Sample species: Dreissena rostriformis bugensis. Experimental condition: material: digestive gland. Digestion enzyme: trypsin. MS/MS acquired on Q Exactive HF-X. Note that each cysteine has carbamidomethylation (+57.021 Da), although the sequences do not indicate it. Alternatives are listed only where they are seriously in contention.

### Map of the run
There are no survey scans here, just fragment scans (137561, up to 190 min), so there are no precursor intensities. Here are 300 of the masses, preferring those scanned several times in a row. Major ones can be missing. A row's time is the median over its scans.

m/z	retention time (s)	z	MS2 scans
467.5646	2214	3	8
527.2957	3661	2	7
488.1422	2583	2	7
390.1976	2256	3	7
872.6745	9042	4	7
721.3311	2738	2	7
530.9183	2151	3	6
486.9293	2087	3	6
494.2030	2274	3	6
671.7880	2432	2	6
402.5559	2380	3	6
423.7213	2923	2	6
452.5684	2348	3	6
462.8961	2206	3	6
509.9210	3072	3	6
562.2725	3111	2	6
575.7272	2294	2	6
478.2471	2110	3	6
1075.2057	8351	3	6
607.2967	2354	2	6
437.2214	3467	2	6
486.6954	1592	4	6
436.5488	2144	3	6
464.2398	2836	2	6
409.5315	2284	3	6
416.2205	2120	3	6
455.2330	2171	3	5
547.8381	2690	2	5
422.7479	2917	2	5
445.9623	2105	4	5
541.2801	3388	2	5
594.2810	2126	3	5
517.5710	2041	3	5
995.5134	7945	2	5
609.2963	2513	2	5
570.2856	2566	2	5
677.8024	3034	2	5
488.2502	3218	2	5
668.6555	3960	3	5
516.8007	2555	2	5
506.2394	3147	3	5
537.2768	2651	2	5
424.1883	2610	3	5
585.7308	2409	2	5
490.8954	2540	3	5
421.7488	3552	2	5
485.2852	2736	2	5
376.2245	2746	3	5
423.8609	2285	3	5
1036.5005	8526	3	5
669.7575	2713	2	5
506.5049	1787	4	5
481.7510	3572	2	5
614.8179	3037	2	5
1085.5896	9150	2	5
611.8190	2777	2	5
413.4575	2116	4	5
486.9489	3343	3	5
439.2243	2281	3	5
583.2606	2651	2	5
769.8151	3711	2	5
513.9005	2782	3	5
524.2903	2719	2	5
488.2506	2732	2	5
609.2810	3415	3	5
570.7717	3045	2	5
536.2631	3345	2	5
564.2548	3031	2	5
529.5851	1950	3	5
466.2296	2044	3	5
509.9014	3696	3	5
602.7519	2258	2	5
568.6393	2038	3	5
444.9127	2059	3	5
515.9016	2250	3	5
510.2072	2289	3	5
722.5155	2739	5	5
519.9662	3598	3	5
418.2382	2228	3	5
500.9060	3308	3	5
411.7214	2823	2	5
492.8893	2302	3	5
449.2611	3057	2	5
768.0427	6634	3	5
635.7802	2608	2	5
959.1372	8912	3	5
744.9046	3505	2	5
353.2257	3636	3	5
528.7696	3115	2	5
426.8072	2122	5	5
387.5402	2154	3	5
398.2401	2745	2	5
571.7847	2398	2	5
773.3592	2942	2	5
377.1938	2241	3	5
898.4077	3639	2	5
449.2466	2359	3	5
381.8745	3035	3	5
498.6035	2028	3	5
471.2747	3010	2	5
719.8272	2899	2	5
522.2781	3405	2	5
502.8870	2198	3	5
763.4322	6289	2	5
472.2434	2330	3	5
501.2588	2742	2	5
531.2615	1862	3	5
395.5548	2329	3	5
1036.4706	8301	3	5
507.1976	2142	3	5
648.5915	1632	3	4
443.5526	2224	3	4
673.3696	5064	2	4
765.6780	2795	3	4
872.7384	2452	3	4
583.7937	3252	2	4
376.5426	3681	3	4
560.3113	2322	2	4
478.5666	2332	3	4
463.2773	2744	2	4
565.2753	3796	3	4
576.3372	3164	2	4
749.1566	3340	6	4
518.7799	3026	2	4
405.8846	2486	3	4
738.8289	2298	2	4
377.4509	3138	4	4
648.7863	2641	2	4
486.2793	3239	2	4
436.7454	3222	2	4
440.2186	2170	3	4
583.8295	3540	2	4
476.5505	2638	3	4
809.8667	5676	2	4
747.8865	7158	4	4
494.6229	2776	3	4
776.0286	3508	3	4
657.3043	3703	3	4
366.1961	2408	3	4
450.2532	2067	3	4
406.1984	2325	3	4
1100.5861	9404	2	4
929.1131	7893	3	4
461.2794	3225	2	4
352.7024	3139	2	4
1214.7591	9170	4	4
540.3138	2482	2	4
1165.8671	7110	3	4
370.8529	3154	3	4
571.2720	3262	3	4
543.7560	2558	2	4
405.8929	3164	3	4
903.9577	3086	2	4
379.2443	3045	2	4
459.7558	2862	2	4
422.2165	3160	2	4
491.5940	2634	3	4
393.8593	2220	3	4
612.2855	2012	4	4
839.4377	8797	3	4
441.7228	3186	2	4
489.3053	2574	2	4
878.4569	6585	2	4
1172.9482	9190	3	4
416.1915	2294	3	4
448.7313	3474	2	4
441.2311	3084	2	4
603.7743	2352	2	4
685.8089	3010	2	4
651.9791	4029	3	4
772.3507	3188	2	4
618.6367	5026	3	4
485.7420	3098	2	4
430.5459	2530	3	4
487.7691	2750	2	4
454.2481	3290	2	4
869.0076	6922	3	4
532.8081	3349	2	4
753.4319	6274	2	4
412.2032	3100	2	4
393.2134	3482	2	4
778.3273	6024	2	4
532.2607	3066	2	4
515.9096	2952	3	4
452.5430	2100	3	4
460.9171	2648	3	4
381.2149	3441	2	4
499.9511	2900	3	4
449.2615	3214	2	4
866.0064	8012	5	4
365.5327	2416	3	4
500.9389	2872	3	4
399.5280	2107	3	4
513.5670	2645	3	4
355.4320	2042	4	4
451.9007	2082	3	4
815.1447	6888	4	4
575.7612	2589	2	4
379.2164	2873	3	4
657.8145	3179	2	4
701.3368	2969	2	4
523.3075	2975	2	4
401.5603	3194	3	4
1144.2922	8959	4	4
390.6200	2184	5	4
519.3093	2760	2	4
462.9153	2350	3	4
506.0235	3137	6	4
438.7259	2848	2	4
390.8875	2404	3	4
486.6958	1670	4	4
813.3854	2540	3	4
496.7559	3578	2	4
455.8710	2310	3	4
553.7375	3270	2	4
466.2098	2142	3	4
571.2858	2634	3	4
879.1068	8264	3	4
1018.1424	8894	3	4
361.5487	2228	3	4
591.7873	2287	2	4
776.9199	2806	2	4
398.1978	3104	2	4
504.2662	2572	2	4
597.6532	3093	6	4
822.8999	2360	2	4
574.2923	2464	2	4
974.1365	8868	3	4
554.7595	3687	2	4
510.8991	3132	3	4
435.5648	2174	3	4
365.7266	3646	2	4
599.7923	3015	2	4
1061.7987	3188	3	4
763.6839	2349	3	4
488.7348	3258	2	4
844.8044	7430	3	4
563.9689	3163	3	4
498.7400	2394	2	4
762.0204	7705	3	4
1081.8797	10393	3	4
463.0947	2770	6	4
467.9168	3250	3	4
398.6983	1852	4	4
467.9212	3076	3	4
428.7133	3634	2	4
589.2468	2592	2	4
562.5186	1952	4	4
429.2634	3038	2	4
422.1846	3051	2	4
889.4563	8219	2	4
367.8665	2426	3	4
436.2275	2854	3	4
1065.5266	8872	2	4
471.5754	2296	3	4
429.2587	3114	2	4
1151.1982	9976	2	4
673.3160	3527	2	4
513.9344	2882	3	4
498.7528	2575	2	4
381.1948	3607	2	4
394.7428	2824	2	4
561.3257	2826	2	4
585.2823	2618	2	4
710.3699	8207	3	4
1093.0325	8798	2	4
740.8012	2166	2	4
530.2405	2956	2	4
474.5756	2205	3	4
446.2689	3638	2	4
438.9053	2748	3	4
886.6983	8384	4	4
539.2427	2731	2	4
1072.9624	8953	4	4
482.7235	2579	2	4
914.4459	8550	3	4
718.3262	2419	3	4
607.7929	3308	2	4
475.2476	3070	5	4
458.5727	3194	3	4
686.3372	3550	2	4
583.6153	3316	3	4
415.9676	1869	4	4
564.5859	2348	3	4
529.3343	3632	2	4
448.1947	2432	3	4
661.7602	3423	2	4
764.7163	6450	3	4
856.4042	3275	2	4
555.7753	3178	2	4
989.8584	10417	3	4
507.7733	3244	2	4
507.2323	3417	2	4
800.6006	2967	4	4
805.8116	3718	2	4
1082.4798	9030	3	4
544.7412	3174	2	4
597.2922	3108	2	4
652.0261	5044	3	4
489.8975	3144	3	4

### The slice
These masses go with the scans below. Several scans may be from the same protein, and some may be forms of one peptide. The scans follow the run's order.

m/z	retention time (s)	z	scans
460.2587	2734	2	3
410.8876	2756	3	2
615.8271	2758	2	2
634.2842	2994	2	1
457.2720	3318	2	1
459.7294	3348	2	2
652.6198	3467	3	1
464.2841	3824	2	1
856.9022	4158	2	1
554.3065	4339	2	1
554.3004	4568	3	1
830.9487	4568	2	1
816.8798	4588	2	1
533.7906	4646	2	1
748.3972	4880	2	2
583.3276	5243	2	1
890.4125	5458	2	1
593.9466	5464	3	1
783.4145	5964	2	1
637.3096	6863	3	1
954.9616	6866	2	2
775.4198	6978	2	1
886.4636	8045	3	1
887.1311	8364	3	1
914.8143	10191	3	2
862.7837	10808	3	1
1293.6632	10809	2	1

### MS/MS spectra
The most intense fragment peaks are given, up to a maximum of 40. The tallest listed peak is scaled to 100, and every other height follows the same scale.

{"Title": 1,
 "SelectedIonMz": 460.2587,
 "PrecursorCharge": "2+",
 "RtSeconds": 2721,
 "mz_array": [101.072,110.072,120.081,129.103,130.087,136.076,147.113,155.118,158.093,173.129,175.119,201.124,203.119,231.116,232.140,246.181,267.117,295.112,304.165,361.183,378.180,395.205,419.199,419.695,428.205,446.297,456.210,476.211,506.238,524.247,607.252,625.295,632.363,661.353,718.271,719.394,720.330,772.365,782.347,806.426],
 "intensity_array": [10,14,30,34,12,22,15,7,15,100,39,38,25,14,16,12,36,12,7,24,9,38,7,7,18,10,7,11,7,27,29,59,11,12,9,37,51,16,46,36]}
Sequence: LSSGESLVK, almost certain
Identified fragments:
mz,ion
173.13,a2
395.21,y8-NH3++
201.12,b2
719.39,y7
806.43,y8
129.10,y1-H2O
147.11,y1
246.18,y2
130.09,y1-NH3
632.36,y6
446.30,y4
456.21,b5-H2O

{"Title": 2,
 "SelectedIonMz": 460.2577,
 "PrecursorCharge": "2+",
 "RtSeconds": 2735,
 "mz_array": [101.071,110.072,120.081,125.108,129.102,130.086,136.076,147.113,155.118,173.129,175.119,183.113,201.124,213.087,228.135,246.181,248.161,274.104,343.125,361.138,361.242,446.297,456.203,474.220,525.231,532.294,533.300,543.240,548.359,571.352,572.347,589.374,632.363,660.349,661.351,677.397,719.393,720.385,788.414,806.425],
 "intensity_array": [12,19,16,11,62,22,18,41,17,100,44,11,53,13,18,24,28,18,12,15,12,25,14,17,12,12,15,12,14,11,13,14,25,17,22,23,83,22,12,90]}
Same precursor as scan 1 and at about the same time. The peaks in common include scan 1's b2, y1, y2, y4, y6, y7 and y8.
Sequence: LSSGESLVK, almost certain
Identified fragments:
mz,ion
173.13,a2
806.43,y8
719.39,y7
129.10,y1-H2O
201.12,b2
147.11,y1
632.36,y6
446.30,y4
246.18,y2
130.09,y1-NH3
274.10,internal-SGE
474.22,b5
361.14,internal-SSGE
543.24,b6-H2O
788.41,y8-H2O
183.11,b2-H2O

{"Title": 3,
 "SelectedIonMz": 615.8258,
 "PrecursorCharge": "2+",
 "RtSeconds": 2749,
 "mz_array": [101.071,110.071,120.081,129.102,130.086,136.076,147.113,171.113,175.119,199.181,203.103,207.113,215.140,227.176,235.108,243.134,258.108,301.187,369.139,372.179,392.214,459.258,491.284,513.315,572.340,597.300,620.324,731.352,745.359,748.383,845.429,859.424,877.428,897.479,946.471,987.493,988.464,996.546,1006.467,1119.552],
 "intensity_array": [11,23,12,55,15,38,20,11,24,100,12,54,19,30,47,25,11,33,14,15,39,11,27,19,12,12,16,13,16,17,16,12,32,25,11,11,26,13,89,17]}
Sequence: AYVSTHIGTPGK, almost certain
Identified fragments:
mz,ion
129.10,y1-H2O
207.11,a2
235.11,b2
136.08,imm Y
301.19,y3
897.48,y9
110.07,imm H
147.11,y1
130.09,y1-NH3
996.55,y10
572.34,y6
459.26,y5

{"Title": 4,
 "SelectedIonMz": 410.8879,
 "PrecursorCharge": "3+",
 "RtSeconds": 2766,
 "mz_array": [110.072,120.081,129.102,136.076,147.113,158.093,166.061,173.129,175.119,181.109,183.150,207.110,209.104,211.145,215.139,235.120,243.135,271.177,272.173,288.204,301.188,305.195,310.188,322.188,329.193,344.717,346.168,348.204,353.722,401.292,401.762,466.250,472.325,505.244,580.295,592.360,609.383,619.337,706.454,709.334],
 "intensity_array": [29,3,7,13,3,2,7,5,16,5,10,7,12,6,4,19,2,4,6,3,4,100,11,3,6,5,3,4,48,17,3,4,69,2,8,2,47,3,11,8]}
Sequence: AYVSTHIGTPGK, about even; or KQENEEAILR via the M+1 peak, less likely
Another sequence also explains some of the peaks.
Identified fragments, taking the likeliest candidate:
mz,ion
110.07,imm H
136.08,imm Y
207.11,a2
129.10,y1-H2O
301.19,y3
147.11,y1

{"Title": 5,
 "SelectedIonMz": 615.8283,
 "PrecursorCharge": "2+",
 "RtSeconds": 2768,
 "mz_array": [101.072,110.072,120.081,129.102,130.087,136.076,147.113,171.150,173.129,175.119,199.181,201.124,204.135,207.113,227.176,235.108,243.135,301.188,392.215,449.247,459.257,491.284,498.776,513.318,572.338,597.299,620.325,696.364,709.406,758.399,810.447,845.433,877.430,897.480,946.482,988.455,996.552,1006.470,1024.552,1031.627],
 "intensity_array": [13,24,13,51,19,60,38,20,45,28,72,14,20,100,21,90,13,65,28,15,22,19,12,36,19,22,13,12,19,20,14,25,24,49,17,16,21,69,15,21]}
Same precursor as scan 3 and at about the same time. Shared peaks include scan 3's b2, y1, y3, y5, y6, y9 and y10.
Sequence: AYVSTHIGTPGK, almost certain
Identified fragments:
mz,ion
207.11,a2
235.11,b2
301.19,y3
136.08,imm Y
129.10,y1-H2O
897.48,y9
147.11,y1
110.07,imm H
459.26,y5
996.55,y10
204.14,y2
709.41,y7
130.09,y1-NH3
572.34,y6
449.25,y9++
810.45,y8
498.78,y10++

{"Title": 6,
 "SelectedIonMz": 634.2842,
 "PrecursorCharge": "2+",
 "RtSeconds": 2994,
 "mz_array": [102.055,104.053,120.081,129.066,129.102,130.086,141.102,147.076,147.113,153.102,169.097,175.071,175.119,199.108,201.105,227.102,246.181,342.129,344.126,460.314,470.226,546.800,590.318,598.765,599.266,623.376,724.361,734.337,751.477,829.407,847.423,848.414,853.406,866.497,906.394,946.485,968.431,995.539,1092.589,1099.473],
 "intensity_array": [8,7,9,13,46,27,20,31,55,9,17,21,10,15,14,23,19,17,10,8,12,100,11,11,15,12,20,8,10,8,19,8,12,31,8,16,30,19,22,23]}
Sequence: APMDEGSGQTFK, almost certain
Identified fragments:
mz,ion
147.11,y1
129.10,y1-H2O
968.43,y9
130.09,y1-NH3
1099.47,y10
141.10,a2
724.36,y7
169.10,b2
599.27,y11++ 13C
853.41,y8
598.77,y11++
344.13,internal-PMD
120.08,imm F
102.06,imm E
104.05,imm M

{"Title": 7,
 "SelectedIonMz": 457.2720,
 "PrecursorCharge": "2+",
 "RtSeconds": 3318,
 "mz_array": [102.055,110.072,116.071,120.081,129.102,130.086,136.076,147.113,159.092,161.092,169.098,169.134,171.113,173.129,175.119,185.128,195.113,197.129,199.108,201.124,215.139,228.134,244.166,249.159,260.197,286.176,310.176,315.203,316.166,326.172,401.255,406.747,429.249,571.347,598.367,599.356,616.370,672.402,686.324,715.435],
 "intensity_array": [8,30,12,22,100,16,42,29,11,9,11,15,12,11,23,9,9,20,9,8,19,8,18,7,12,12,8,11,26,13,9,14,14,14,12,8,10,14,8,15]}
Sequence: TPVQVEIK, almost certain
Identified fragments:
mz,ion
129.10,y1-H2O
147.11,y1
130.09,y1-NH3
715.44,y6
406.75,y7++
260.20,y2
171.11,a2
616.37,y5
199.11,b2
102.06,imm E

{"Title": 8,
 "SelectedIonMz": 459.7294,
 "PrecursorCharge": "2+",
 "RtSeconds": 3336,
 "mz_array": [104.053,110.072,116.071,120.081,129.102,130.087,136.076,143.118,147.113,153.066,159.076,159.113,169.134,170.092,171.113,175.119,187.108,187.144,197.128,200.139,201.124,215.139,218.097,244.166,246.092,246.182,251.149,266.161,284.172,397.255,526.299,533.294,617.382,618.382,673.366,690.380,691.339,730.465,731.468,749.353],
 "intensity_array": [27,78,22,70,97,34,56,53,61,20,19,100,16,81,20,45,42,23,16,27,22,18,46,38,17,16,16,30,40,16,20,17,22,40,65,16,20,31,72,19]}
Sequence: NMFELHK, almost certain
Identified fragments:
mz,ion
129.10,y1-H2O
110.07,imm H
120.08,imm F
673.37,y5
147.11,y1
218.10,a2
284.17,y2
130.09,y1-NH3
266.16,y2-H2O
104.05,imm M
526.30,y4
246.09,b2
397.26,y3

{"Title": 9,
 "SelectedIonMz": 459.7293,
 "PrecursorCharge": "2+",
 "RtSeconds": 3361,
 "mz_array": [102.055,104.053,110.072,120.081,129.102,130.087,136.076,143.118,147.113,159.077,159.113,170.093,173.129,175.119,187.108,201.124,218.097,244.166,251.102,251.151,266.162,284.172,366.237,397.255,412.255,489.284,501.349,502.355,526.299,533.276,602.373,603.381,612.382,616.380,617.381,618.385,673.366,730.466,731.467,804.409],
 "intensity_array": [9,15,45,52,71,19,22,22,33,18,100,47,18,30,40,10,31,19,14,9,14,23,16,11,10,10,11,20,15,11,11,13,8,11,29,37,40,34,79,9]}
Same precursor as scan 8 and at about the same time. The peaks in common include scan 8's y1, y2, y3, y4 and y5.
Sequence: NMFELHK, almost certain
Identified fragments:
mz,ion
129.10,y1-H2O
120.08,imm F
110.07,imm H
673.37,y5
147.11,y1
218.10,a2
284.17,y2
130.09,y1-NH3
526.30,y4
104.05,imm M
266.16,y2-H2O
397.26,y3
102.06,imm E
804.41,y6

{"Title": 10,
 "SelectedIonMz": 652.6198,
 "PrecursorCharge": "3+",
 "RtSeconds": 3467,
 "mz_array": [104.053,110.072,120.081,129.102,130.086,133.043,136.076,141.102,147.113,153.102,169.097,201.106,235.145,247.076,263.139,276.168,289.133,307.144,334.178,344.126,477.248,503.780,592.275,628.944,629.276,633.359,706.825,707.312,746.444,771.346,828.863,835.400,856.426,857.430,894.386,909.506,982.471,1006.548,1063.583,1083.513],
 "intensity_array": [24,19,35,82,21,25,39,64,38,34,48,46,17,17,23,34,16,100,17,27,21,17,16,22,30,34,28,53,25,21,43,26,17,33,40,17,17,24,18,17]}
Sequence: APMDEGSGQTFKDDAVCK, almost certain
Identified fragments:
mz,ion
307.14,y2
129.10,y1-H2O
141.10,a2
707.31,y6
169.10,b2
828.86,y15++
894.39,y16++
147.11,y1
120.08,imm F
629.28,y17+++ 13C
706.83,y13++
344.13,internal-PMD
835.40,y7
133.04,imm C(cam)
104.05,imm M
628.94,y17+++
477.25,y4
771.35,y14++
130.09,y1-NH3
982.47,y8
1083.51,y9
247.08,internal-MD
289.13,y2-H2O
592.28,y5

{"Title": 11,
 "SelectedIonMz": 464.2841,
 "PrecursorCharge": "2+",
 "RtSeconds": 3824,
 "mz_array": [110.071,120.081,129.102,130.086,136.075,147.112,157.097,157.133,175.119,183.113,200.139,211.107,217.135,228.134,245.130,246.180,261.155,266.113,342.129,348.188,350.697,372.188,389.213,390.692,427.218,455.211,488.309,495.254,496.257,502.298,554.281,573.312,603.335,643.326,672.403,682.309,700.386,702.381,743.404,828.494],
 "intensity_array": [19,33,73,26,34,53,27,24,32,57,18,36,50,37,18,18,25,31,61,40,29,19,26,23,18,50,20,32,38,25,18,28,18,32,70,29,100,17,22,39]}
Sequence: VGVGLIQGGK, almost certain
Identified fragments:
mz,ion
129.10,a2
672.40,y7
147.11,y1
828.49,y9
157.10,b2
389.21,y4
130.09,y1-NH3
502.30,y5
261.16,y3
372.19,y4-NH3

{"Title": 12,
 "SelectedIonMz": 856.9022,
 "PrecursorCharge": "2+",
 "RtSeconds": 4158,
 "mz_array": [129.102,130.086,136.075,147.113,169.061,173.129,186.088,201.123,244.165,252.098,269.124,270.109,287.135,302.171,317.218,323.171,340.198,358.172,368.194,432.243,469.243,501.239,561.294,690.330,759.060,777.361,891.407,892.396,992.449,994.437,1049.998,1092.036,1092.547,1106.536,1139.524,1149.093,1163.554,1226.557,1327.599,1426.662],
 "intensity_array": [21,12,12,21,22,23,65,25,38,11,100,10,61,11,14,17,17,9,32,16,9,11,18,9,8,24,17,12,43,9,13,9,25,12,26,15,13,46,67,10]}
Sequence: GQTVTSFTNSEEDAVK, almost certain
Identified fragments:
mz,ion
269.12,b3-H2O
1327.60,y12
186.09,b2
287.14,b3
1226.56,y11
992.45,y9
368.19,b4-H2O
1139.52,y10
201.12,internal-TV
777.36,y7
173.13,internal-TV-CO
169.06,b2-NH3
147.11,y1
129.10,y1-H2O
561.29,y5
891.41,y8
432.24,y4
317.22,y3
130.09,y1-NH3
302.17,internal-TVT
270.11,b3-NH3
1426.66,y13
469.24,b5-H2O
690.33,y6

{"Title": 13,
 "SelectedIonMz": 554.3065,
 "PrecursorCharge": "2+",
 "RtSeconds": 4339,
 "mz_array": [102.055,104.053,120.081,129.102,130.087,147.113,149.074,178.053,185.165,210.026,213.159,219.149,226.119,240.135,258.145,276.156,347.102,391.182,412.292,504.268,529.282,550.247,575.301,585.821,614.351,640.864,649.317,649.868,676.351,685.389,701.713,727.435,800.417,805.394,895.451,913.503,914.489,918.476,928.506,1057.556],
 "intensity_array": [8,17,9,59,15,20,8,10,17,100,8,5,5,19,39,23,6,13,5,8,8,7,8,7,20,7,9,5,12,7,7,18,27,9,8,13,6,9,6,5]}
Sequence: VIFVVSSNDK, highly likely
Identified fragments:
mz,ion
129.10,y1-H2O
147.11,y1
185.17,a2
130.09,y1-NH3
649.32,y6
120.08,imm F
895.45,y8
213.16,b2
550.25,y5

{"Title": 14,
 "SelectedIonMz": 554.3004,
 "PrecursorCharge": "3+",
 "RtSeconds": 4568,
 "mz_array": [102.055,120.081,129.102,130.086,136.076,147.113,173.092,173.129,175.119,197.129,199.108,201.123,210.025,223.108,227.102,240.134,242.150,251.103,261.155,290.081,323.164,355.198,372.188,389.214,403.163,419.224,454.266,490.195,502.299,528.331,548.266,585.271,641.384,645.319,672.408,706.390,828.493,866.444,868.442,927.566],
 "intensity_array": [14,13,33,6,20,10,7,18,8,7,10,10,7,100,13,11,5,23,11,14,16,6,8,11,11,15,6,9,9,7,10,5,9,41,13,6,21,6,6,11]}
Against scan 11, the neutral mass is about 733.33 Da heavier. Shared peaks include that scan's y1, y3, y4, y5, y7 and y9.
Sequence: SYEPEKVGVGLIQGGK, almost certain
Identified fragments:
mz,ion
223.11,a2
129.10,y1-H2O
251.10,b2
828.49,y9
136.08,imm Y
102.06,imm E
672.41,y7
227.10,internal-EP
927.57,y10
389.21,y4
261.16,y3
147.11,y1
199.11,internal-EP-CO
502.30,y5
641.38,y13++
372.19,y4-NH3
528.33,y11++
130.09,y1-NH3
454.27,internal-PEKV
355.20,internal-PEK
242.15,internal-IQ
Likely co-fragmented peptide: TVCEILTAEPEGGSAK [z=3] - b2 201.12, y5 419.22, b4 490.20, y6 548.27, y7 645.32

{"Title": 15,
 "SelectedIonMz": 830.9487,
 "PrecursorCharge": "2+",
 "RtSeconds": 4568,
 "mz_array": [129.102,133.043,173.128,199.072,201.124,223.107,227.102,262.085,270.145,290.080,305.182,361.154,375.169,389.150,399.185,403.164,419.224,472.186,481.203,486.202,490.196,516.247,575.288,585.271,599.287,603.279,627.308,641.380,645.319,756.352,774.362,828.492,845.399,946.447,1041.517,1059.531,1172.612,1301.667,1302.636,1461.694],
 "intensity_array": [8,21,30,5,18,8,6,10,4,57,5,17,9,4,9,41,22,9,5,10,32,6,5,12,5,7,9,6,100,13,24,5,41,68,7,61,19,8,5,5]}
Sequence: SYEPEKVGVGLIQGGK, about even
Identified fragments:
mz,ion
223.11,a2
129.10,y1-H2O
641.38,y13++
828.49,y9
Likely co-fragmented peptide: TVCEILTAEPEGGSAK [z=2] - b2 201.12, y3 305.18, b3 361.15, y5 419.22, b4 490.20, b5 603.28, y7 645.32, y8 774.36, y9 845.40, y10 946.45, y11 1059.53, y12 1172.61, y13 1301.67, y14 1461.69

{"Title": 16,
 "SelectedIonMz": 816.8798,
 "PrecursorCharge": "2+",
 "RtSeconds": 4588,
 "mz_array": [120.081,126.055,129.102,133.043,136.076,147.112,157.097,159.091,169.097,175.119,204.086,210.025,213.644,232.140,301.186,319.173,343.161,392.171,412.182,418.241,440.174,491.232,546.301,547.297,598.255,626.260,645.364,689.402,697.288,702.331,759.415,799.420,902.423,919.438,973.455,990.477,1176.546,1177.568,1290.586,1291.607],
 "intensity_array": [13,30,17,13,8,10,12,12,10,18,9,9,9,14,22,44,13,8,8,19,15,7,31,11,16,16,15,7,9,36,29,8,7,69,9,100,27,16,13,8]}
Sequence: VGADNWACNVQVSGR, almost certain
Identified fragments:
mz,ion
990.48,y9
919.44,y8
319.17,y3
546.30,y5
759.42,y7
1176.55,y10
418.24,y4
175.12,y1
129.10,a2
626.26,b6-NH3
645.36,y6
440.17,b5-NH3
232.14,y2
343.16,b4
1290.59,y11
133.04,imm C(cam)
157.10,b2
159.09,imm W
697.29,b7-NH3
973.46,y9-NH3
902.42,y8-NH3

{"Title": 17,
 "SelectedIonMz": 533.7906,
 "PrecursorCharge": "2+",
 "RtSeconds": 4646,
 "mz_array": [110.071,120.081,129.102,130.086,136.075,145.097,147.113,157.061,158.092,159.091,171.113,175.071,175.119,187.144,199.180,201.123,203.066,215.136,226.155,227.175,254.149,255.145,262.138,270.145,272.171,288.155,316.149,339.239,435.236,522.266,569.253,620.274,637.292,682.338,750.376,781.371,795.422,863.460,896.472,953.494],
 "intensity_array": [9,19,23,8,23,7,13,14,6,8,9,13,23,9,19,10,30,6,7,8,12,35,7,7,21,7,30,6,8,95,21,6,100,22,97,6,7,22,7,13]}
Sequence: IGTLLGSYDK, almost certain
Identified fragments:
mz,ion
136.08,imm Y
129.10,y1-H2O
682.34,y6
569.25,y5
953.49,y9
147.11,y1
254.15,b3-H2O
171.11,b2
130.09,y1-NH3
262.14,y2
795.42,y7
896.47,y8

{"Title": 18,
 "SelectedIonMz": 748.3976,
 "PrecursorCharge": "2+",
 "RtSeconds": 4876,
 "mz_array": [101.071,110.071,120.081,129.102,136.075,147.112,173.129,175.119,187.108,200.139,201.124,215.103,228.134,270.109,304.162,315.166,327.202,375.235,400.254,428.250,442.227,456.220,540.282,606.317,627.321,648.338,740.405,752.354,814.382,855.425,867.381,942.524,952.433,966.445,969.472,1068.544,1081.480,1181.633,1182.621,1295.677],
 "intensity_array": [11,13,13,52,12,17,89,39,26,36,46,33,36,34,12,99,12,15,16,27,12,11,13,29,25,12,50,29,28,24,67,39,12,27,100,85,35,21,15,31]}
Sequence: TVNLVNDLSHVER, almost certain
Identified fragments:
mz,ion
969.47,y8
315.17,b3
173.13,a2
1068.54,y9
740.41,y6
201.12,b2
175.12,y1
228.13,internal-NL
200.14,internal-NL-CO
1295.68,y11
428.25,b4
627.32,y5
855.43,y7
1181.63,y10
400.25,a4
110.07,imm H
540.28,y4
327.20,internal-VNL
304.16,y2
648.34,y11++
442.23,internal-LVND

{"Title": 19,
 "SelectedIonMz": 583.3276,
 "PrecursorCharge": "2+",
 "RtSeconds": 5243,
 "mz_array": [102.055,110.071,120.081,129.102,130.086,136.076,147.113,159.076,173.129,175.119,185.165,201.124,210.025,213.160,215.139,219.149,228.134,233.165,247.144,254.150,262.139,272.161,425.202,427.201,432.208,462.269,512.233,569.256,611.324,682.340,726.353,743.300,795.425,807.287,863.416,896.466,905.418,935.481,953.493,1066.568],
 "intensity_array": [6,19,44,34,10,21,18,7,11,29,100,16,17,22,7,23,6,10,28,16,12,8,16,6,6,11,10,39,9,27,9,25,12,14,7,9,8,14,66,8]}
Relative to scan 17, the neutral mass is about 99.07 Da heavier. The peaks in common include scan 17's y1, y2, y5, y6, y7, y8 and y9.
Sequence: VIGTLLGSYDK, almost certain
Identified fragments:
mz,ion
185.17,a2
953.49,y9
569.26,y5
129.10,y1-H2O
682.34,y6
213.16,b2
136.08,imm Y
147.11,y1
425.20,y3
254.15,internal-IGT-H2O
935.48,y9-H2O
262.14,y2
795.43,y7
130.09,y1-NH3
512.23,y4
896.47,y8
1066.57,y10
272.16,internal-IGT
215.14,internal-TL
159.08,internal-GT

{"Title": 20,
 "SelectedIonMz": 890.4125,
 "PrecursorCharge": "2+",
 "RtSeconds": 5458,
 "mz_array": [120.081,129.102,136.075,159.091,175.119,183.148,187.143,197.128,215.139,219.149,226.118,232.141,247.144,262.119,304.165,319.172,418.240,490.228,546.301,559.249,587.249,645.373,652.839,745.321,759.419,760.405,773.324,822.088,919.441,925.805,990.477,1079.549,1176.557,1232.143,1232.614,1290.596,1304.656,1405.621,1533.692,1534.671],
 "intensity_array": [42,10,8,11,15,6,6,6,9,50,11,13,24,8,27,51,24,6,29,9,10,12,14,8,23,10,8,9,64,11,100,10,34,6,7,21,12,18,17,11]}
Relative to scan 16, the neutral mass is about 147.07 Da heavier. Shared peaks include scan 16's y3, y4, y5, y6, y8, y9, y10 and y11. Moved by the same mass: that scan's b2 to 304.17 (b3 here), b4 to 490.23 (b5 here).
Sequence: FVGADNWACNVQVSGR, almost certain
Identified fragments:
mz,ion
990.48,y9
919.44,y8
319.17,y3
219.15,a2
120.08,imm F
1176.56,y10
546.30,y5
304.17,b3
418.24,y4
247.14,b2
1290.60,y11
1405.62,y12
1533.69,y14
175.12,y1
232.14,y2
645.37,y6
159.09,imm W
587.25,b6-NH3
773.32,b7-NH3
490.23,b5

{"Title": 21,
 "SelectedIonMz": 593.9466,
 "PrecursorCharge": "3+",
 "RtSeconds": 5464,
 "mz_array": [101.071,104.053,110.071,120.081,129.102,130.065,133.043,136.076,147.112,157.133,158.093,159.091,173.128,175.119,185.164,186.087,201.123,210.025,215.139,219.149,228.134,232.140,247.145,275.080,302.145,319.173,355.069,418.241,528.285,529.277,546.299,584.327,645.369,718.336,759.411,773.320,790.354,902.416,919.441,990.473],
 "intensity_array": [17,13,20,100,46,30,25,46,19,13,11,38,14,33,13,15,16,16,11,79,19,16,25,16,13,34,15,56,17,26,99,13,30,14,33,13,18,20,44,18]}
The same neutral mass as scan 20, at another charge and at about the same time. The peaks in common include that scan's y1, y2, y3, y4, y5, y6, y8 and y9.
Sequence: FVGADNWACNVQVSGR, almost certain
Identified fragments:
mz,ion
120.08,imm F
546.30,y5
219.15,a2
418.24,y4
919.44,y8
159.09,imm W
319.17,y3
175.12,y1
759.41,y7
645.37,y6
529.28,y5-NH3
133.04,imm C(cam)
247.15,b2
902.42,y8-NH3
228.13,internal-VQ
790.35,b7
990.47,y9
101.07,imm Q
528.29,y5-H2O
232.14,y2
275.08,internal-CN
773.32,b7-NH3
302.15,y3-NH3
158.09,y1-NH3

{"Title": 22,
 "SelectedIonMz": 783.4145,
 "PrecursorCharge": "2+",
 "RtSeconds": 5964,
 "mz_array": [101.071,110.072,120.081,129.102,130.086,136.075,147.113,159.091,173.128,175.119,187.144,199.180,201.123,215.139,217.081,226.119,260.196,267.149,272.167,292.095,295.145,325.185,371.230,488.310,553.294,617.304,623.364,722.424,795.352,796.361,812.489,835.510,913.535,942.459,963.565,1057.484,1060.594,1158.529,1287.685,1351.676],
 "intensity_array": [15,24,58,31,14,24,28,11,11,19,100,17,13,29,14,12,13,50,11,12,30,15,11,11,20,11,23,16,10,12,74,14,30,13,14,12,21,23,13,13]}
Sequence: TIGSM[+15.9949]FTPVQVEIK, almost certain
Identified fragments:
mz,ion
187.14,a2
812.49,y7
120.08,imm F
129.10,y1-H2O
913.54,y8
215.14,b2
147.11,y1
1060.59,y9
553.29,internal-PVQVE
325.19,internal-PVQ
101.07,imm Q
130.09,y1-NH3
1351.68,y12
1287.69,y12-CH4SO
260.20,y2
292.10,internal-GSM[+15.9949]
488.31,y4
371.23,y3-H2O

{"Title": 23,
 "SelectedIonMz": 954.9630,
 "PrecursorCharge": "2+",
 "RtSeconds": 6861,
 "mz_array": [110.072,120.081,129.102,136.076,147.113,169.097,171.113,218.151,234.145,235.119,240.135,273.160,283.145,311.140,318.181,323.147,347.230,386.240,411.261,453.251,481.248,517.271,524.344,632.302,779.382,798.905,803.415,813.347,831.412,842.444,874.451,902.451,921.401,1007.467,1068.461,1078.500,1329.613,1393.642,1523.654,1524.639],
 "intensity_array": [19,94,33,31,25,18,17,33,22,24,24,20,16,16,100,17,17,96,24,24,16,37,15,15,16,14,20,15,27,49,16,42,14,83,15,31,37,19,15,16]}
Sequence: GLFYVGGHAPMFDMPAAK, almost certain
Identified fragments:
mz,ion
318.18,b3
386.24,y4
120.08,imm F
1007.47,y9
902.45,b9
1329.61,y13
517.27,y5
218.15,y2
129.10,y1-H2O
1078.50,y10
136.08,imm Y
831.41,b8
147.11,y1
240.14,internal-PAA
453.25,a4
803.42,a8
110.07,imm H
169.10,internal-AP
171.11,b2
323.15,internal-GGHA
283.15,internal-FY-CO
874.45,a9
779.38,y7
481.25,b4
311.14,internal-FY
632.30,y6
1523.65,b14

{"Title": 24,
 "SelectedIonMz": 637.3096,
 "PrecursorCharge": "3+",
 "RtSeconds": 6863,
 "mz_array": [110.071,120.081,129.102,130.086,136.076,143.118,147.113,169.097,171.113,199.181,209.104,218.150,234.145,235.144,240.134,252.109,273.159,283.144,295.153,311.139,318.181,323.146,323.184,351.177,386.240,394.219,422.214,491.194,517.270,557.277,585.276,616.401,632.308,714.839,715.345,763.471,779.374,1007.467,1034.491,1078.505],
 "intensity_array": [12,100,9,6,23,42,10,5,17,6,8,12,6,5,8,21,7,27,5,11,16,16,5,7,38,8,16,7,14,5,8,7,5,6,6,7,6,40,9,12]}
Sequence: GLFYVGGHAPMFDMPAAK via the M+1 peak, almost certain
Identified fragments:
mz,ion
120.08,imm F
143.12,a2
1007.47,y9
386.24,y4
283.14,internal-FY-CO
136.08,imm Y
252.11,internal-GGH
171.11,b2
318.18,b3
323.15,internal-GGHA
1078.51,y10
218.15,y2
110.07,imm H
311.14,internal-FY
147.11,y1
129.10,y1-H2O
240.13,internal-PAA
209.10,internal-HA
491.19,internal-PMFD
351.18,internal-VGGH
130.09,y1-NH3
715.35,y14++ 13C
714.84,y14++
779.37,y7
169.10,internal-AP
632.31,y6

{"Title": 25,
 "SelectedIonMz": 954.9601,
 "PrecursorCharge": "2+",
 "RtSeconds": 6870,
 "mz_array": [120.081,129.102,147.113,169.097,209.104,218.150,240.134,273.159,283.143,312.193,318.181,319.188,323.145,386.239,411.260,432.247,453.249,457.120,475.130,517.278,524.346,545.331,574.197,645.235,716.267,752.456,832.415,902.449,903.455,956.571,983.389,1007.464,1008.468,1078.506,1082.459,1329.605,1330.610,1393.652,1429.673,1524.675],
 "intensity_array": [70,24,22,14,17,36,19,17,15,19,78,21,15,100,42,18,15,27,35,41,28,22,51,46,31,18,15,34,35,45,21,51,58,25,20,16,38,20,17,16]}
Same precursor as scan 23 and at about the same time. The peaks in common include scan 23's b9, y1, y2, y4, y5, y9, y10 and y13.
Sequence: GLFYVGGHAPMFDMPAAK, highly likely
Identified fragments:
mz,ion
386.24,y4
318.18,b3
120.08,imm F
1008.47,y9 13C
1007.46,y9
517.28,y5
218.15,y2
903.46,b9 13C
902.45,b9
1078.51,y10
129.10,y1-H2O
147.11,y1
240.13,internal-PAA
1329.61,y13
323.15,internal-GGHA

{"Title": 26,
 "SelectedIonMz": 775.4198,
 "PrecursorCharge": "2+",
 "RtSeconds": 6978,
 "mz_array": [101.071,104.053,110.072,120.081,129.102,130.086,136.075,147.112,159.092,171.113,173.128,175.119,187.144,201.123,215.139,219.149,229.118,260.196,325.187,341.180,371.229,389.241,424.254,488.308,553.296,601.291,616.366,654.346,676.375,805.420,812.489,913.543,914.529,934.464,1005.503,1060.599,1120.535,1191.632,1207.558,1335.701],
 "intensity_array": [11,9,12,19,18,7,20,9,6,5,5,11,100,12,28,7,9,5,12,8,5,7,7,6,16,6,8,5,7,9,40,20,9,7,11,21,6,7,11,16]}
Relative to scan 22, this peptide measures about 15.99 Da lighter. Recurring here: scan 22's b2, y1, y2, y4, y7, y8 and y9. Moved by the same mass: that scan's y12 to 1335.70.
Sequence: TIGSMFTPVQVEIK, almost certain
Identified fragments:
mz,ion
187.14,a2
812.49,y7
215.14,b2
1060.60,y9
913.54,y8
120.08,imm F
129.10,y1-H2O
1335.70,y12
553.30,internal-PVQVE
201.12,internal-VE-CO
325.19,internal-PVQ
101.07,imm Q
104.05,imm M
147.11,y1
229.12,internal-VE
616.37,y5
341.18,b4-H2O
389.24,y3
1191.63,y10
130.09,y1-NH3
424.25,internal-PVQV
934.46,b9
488.31,y4
171.11,internal-IG
260.20,y2
371.23,y3-H2O

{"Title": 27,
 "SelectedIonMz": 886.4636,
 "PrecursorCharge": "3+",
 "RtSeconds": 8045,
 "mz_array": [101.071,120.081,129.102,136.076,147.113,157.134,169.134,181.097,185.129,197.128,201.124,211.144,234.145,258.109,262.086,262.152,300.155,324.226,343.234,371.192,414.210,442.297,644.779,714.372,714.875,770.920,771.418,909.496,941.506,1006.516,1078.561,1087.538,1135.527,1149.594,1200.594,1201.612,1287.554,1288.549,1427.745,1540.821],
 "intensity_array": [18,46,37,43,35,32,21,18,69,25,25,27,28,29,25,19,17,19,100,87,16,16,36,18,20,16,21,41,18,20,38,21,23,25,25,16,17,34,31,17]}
Sequence: LAADIYENGGILGAVCHGTVGFVPVK, highly likely
Identified fragments:
mz,ion
343.23,y3
371.19,b4
185.13,b2
120.08,imm F
136.08,imm Y
1078.56,y21-H2O++
129.10,y1-H2O
147.11,y1
157.13,a2
1427.75,y14
258.11,internal-AAD
201.12,internal-TV
197.13,internal-VP
1087.54,y21++
169.13,internal-VP-CO
771.42,y15++ 13C
714.88,y14++ 13C
941.51,y19++
714.37,y14++
300.16,internal-ADI
1540.82,y15
770.92,y15++
1201.61,y23++
442.30,y4

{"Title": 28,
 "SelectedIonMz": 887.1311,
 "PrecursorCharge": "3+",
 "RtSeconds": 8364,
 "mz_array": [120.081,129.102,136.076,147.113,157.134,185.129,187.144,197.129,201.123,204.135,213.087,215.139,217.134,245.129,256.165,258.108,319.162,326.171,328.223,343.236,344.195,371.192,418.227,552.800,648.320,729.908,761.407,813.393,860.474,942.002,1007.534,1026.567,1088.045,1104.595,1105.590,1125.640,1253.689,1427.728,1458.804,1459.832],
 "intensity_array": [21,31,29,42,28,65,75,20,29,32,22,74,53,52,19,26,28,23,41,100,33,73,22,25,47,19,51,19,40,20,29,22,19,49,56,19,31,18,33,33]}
Sequence: LAADIYEN[+0.9840]GGILGAVCHGTVGFVPVK via the M+1 peak, more likely than not; or LAADIYENGGILGAVCHGTVGFVPVK via the M+2 peak, less likely
The extra dalton could be deamidation or an isotope peak.
Identified fragments, taking the likeliest candidate:
mz,ion
343.24,y3
371.19,b4
185.13,b2
147.11,y1
344.20,internal-FVP
129.10,y1-H2O
136.08,imm Y
157.13,a2
258.11,internal-AAD
120.08,imm F
942.00,y19++
1088.05,y21++
256.17,b3
1427.73,y14

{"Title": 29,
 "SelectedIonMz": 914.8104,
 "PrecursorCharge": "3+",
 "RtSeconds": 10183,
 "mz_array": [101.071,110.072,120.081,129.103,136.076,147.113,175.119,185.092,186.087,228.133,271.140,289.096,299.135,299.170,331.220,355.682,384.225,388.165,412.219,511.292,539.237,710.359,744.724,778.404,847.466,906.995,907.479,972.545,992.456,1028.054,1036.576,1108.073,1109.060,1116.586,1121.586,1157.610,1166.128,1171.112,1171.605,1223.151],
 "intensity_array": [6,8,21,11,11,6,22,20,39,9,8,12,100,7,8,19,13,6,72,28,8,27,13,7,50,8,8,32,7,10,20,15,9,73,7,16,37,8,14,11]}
Sequence: [+42.0106]-AANLVCQIHPVVLFTIVDSYERR, highly likely
Identified fragments:
mz,ion
299.14,b3
1116.59,y18++
412.22,b4
847.47,y14++
186.09,internal-AN
1166.13,y19++
972.55,y16++
511.29,b5
710.36,y5
175.12,y1
120.08,imm F
185.09,b2
1036.58,y17++
355.68,y5++
1157.61,y19-NH3++
1108.07,y18-NH3++
384.23,a4
289.10,internal-CQ
136.08,imm Y
1028.05,y17-NH3++
228.13,internal-NL
539.24,internal-CQIH
271.14,a3
907.00,y15-H2O++
907.48,y15-NH3++
331.22,y2
110.07,imm H
299.17,internal-ANL
101.07,imm Q
388.17,internal-VCQ

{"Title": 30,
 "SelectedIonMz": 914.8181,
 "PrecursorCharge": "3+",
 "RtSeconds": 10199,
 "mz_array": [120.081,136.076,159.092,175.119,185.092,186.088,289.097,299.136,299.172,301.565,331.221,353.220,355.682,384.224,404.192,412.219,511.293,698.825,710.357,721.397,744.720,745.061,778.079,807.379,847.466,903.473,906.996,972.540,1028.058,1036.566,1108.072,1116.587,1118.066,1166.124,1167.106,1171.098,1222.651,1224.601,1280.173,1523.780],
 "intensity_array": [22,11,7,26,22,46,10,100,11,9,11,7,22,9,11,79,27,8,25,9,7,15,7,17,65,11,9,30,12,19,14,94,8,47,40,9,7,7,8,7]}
The same precursor as scan 29 and at about the same time. Recurring here: that scan's y2, y5, y5++, y14++, y16++, y17++, y18++ and y19++.
Sequence: [+42.0106]-AANLVCQIHPVVLFTIVDSYERR, highly likely
Identified fragments:
mz,ion
299.14,b3
1116.59,y18++
412.22,b4
847.47,y14++
1166.12,y19++
186.09,internal-AN
972.54,y16++
511.29,b5
175.12,y1
710.36,y5
185.09,b2
355.68,y5++
120.08,imm F
1036.57,y17++
807.38,y6-H2O
1108.07,y18-NH3++
1028.06,y17-NH3++
299.17,internal-ANL
136.08,imm Y
404.19,y6-H2O++
331.22,y2
289.10,internal-CQ
907.00,y15-H2O++
384.22,a4
1222.65,y20++

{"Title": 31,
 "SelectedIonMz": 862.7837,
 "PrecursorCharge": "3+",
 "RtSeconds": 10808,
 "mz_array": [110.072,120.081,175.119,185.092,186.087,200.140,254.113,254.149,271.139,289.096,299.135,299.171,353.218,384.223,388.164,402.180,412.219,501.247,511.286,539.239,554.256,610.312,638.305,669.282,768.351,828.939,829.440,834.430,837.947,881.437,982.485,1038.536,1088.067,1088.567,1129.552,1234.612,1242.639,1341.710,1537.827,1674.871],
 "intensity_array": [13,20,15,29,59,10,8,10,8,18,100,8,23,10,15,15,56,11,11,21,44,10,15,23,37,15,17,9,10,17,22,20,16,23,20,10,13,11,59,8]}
Compared with scan 29, the neutral mass is about 156.08 Da lighter. Recurring here: that scan's b2, b3, b4, b5 and y1. Moved by the same mass, divided by the ion's charge: that scan's y18++ to 1038.54 (y17++ here), y19++ to 1088.07 (y18++ here).
Sequence: [+42.0106]-AANLVCQIHPVVLFTIVDSYER, almost certain
Identified fragments:
mz,ion
299.14,b3
1537.83,y13
186.09,internal-AN
412.22,b4
554.26,y4
768.35,y6
185.09,b2
1088.57,y18++ 13C
669.28,y5
982.49,y8
539.24,internal-CQIH
1038.54,y17++
120.08,imm F
1129.55,y9
289.10,internal-CQ
829.44,y14-NH3++
881.44,y7
1088.07,y18++
828.94,y14-H2O++
402.18,internal-CQI
175.12,y1
388.16,internal-VCQ
110.07,imm H
1242.64,y10
1341.71,y11
511.29,b5
501.25,internal-LVCQ
384.22,a4
837.95,y14++
299.17,internal-ANL
1674.87,y14
271.14,a3

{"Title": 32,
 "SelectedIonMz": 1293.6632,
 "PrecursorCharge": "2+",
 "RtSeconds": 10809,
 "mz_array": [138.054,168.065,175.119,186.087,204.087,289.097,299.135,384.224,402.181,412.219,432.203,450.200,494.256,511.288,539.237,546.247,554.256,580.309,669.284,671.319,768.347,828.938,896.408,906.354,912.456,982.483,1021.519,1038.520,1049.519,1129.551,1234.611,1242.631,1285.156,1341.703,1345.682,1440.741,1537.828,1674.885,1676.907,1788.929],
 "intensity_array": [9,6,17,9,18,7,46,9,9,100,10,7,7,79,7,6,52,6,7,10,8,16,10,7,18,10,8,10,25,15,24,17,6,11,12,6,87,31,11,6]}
Same neutral mass as scan 31, in a different charge state and at about the same time. The peaks in common include scan 31's y5, y6, y8, y9, y10, y11, y13 and y14.
Sequence: [+42.0106]-AANLVCQIHPVVLFTIVDSYER, highly likely
Identified fragments:
mz,ion
412.22,b4
1537.83,y13
511.29,b5
554.26,y4
299.14,b3
1674.89,y14
1049.52,b9
912.46,b8
1242.63,y10
175.12,y1
828.94,y14-H2O++
1129.55,y9
1341.70,y11
671.32,b6
982.48,y8
402.18,internal-CQI
186.09,internal-AN
384.22,a4
768.35,y6
1021.52,a9
450.20,y3-NH3
539.24,internal-CQIH
669.28,y5
289.10,internal-CQ
494.26,b5-NH3
1285.16,parent-NH3++

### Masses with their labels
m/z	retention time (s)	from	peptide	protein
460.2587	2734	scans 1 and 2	LSSGESLVK	DJ-1/PfpI domain-containing protein (A0A9D4M9L1)
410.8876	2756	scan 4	AYVSTHIGTPGK (only a guess)	Eukaryotic translation initiation factor 3 subunit F (A0A9D4KHF3), if the peptide is right
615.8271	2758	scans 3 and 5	AYVSTHIGTPGK	Eukaryotic translation initiation factor 3 subunit F (A0A9D4KHF3)
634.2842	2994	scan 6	APMDEGSGQTFK	DJ-1/PfpI domain-containing protein (A0A9D4M9L1)
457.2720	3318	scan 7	TPVQVEIK	Eukaryotic translation initiation factor 3 subunit F (A0A9D4KHF3)
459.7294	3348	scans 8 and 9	NMFELHK	Eukaryotic translation initiation factor 3 subunit F (A0A9D4KHF3)
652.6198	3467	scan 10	APMDEGSGQTFKDDAVCK	DJ-1/PfpI domain-containing protein (A0A9D4M9L1)
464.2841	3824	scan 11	VGVGLIQGGK	Eukaryotic translation initiation factor 3 subunit F (A0A9D4KHF3)
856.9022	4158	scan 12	GQTVTSFTNSEEDAVK	DJ-1/PfpI domain-containing protein (A0A9D4M9L1)
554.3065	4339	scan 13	VIFVVSSNDK	DJ-1/PfpI domain-containing protein (A0A9D4M9L1)
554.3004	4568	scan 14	SYEPEKVGVGLIQGGK	Eukaryotic translation initiation factor 3 subunit F (A0A9D4KHF3)
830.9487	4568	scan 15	SYEPEKVGVGLIQGGK (uncertain)	Eukaryotic translation initiation factor 3 subunit F (A0A9D4KHF3), if the peptide is right
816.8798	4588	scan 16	VGADNWACNVQVSGR	DJ-1/PfpI domain-containing protein (A0A9D4M9L1)
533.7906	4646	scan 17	IGTLLGSYDK	Eukaryotic translation initiation factor 3 subunit F (A0A9D4KHF3)
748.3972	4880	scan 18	TVNLVNDLSHVER	Eukaryotic translation initiation factor 3 subunit F (A0A9D4KHF3)
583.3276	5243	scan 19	VIGTLLGSYDK	Eukaryotic translation initiation factor 3 subunit F (A0A9D4KHF3)
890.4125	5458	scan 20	FVGADNWACNVQVSGR	DJ-1/PfpI domain-containing protein (A0A9D4M9L1)
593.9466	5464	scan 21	FVGADNWACNVQVSGR	DJ-1/PfpI domain-containing protein (A0A9D4M9L1)
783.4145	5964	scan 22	TIGSM[+15.9949]FTPVQVEIK	Eukaryotic translation initiation factor 3 subunit F (A0A9D4KHF3)
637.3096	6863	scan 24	GLFYVGGHAPMFDMPAAK via the M+1 peak	DJ-1/PfpI domain-containing protein (A0A9D4M9L1)
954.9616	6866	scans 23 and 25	GLFYVGGHAPMFDMPAAK	DJ-1/PfpI domain-containing protein (A0A9D4M9L1)
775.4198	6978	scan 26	TIGSMFTPVQVEIK	Eukaryotic translation initiation factor 3 subunit F (A0A9D4KHF3)
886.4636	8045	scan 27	LAADIYENGGILGAVCHGTVGFVPVK	DJ-1/PfpI domain-containing protein (A0A9D4M9L1)
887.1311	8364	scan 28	LAADIYEN[+0.9840]GGILGAVCHGTVGFVPVK via the M+1 peak (uncertain)	DJ-1/PfpI domain-containing protein (A0A9D4M9L1)
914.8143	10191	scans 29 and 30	[+42.0106]-AANLVCQIHPVVLFTIVDSYERR	Eukaryotic translation initiation factor 3 subunit F (A0A9D4KHF3)
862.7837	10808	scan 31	[+42.0106]-AANLVCQIHPVVLFTIVDSYER	Eukaryotic translation initiation factor 3 subunit F (A0A9D4KHF3)
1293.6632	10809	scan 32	[+42.0106]-AANLVCQIHPVVLFTIVDSYER	Eukaryotic translation initiation factor 3 subunit F (A0A9D4KHF3)

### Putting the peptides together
- Scans 1, 2, 6, 10, 12, 13, 16, 20, 21, 23, 24, 25, 27 and 28: 9 peptides of DJ-1/PfpI domain-containing protein (DPMN_035396, A0A9D4M9L1, Dreissena polymorpha). These scans cover residues 6-15, 54-71, 97-114, 119-169 and 189-204 of its 228 residues.
- Scans 3, 5, 7, 8, 9, 11, 14, 17, 18, 19, 22, 26, 29, 30, 31 and 32: 11 peptides of Eukaryotic translation initiation factor 3 subunit F (DPMN_113388, A0A9D4KHF3, Dreissena polymorpha). These scans cover residues 2-24, 31-41, 70-76, 130-171 and 177-189 of its 273 residues. Scans 4 and 15 may belong here too.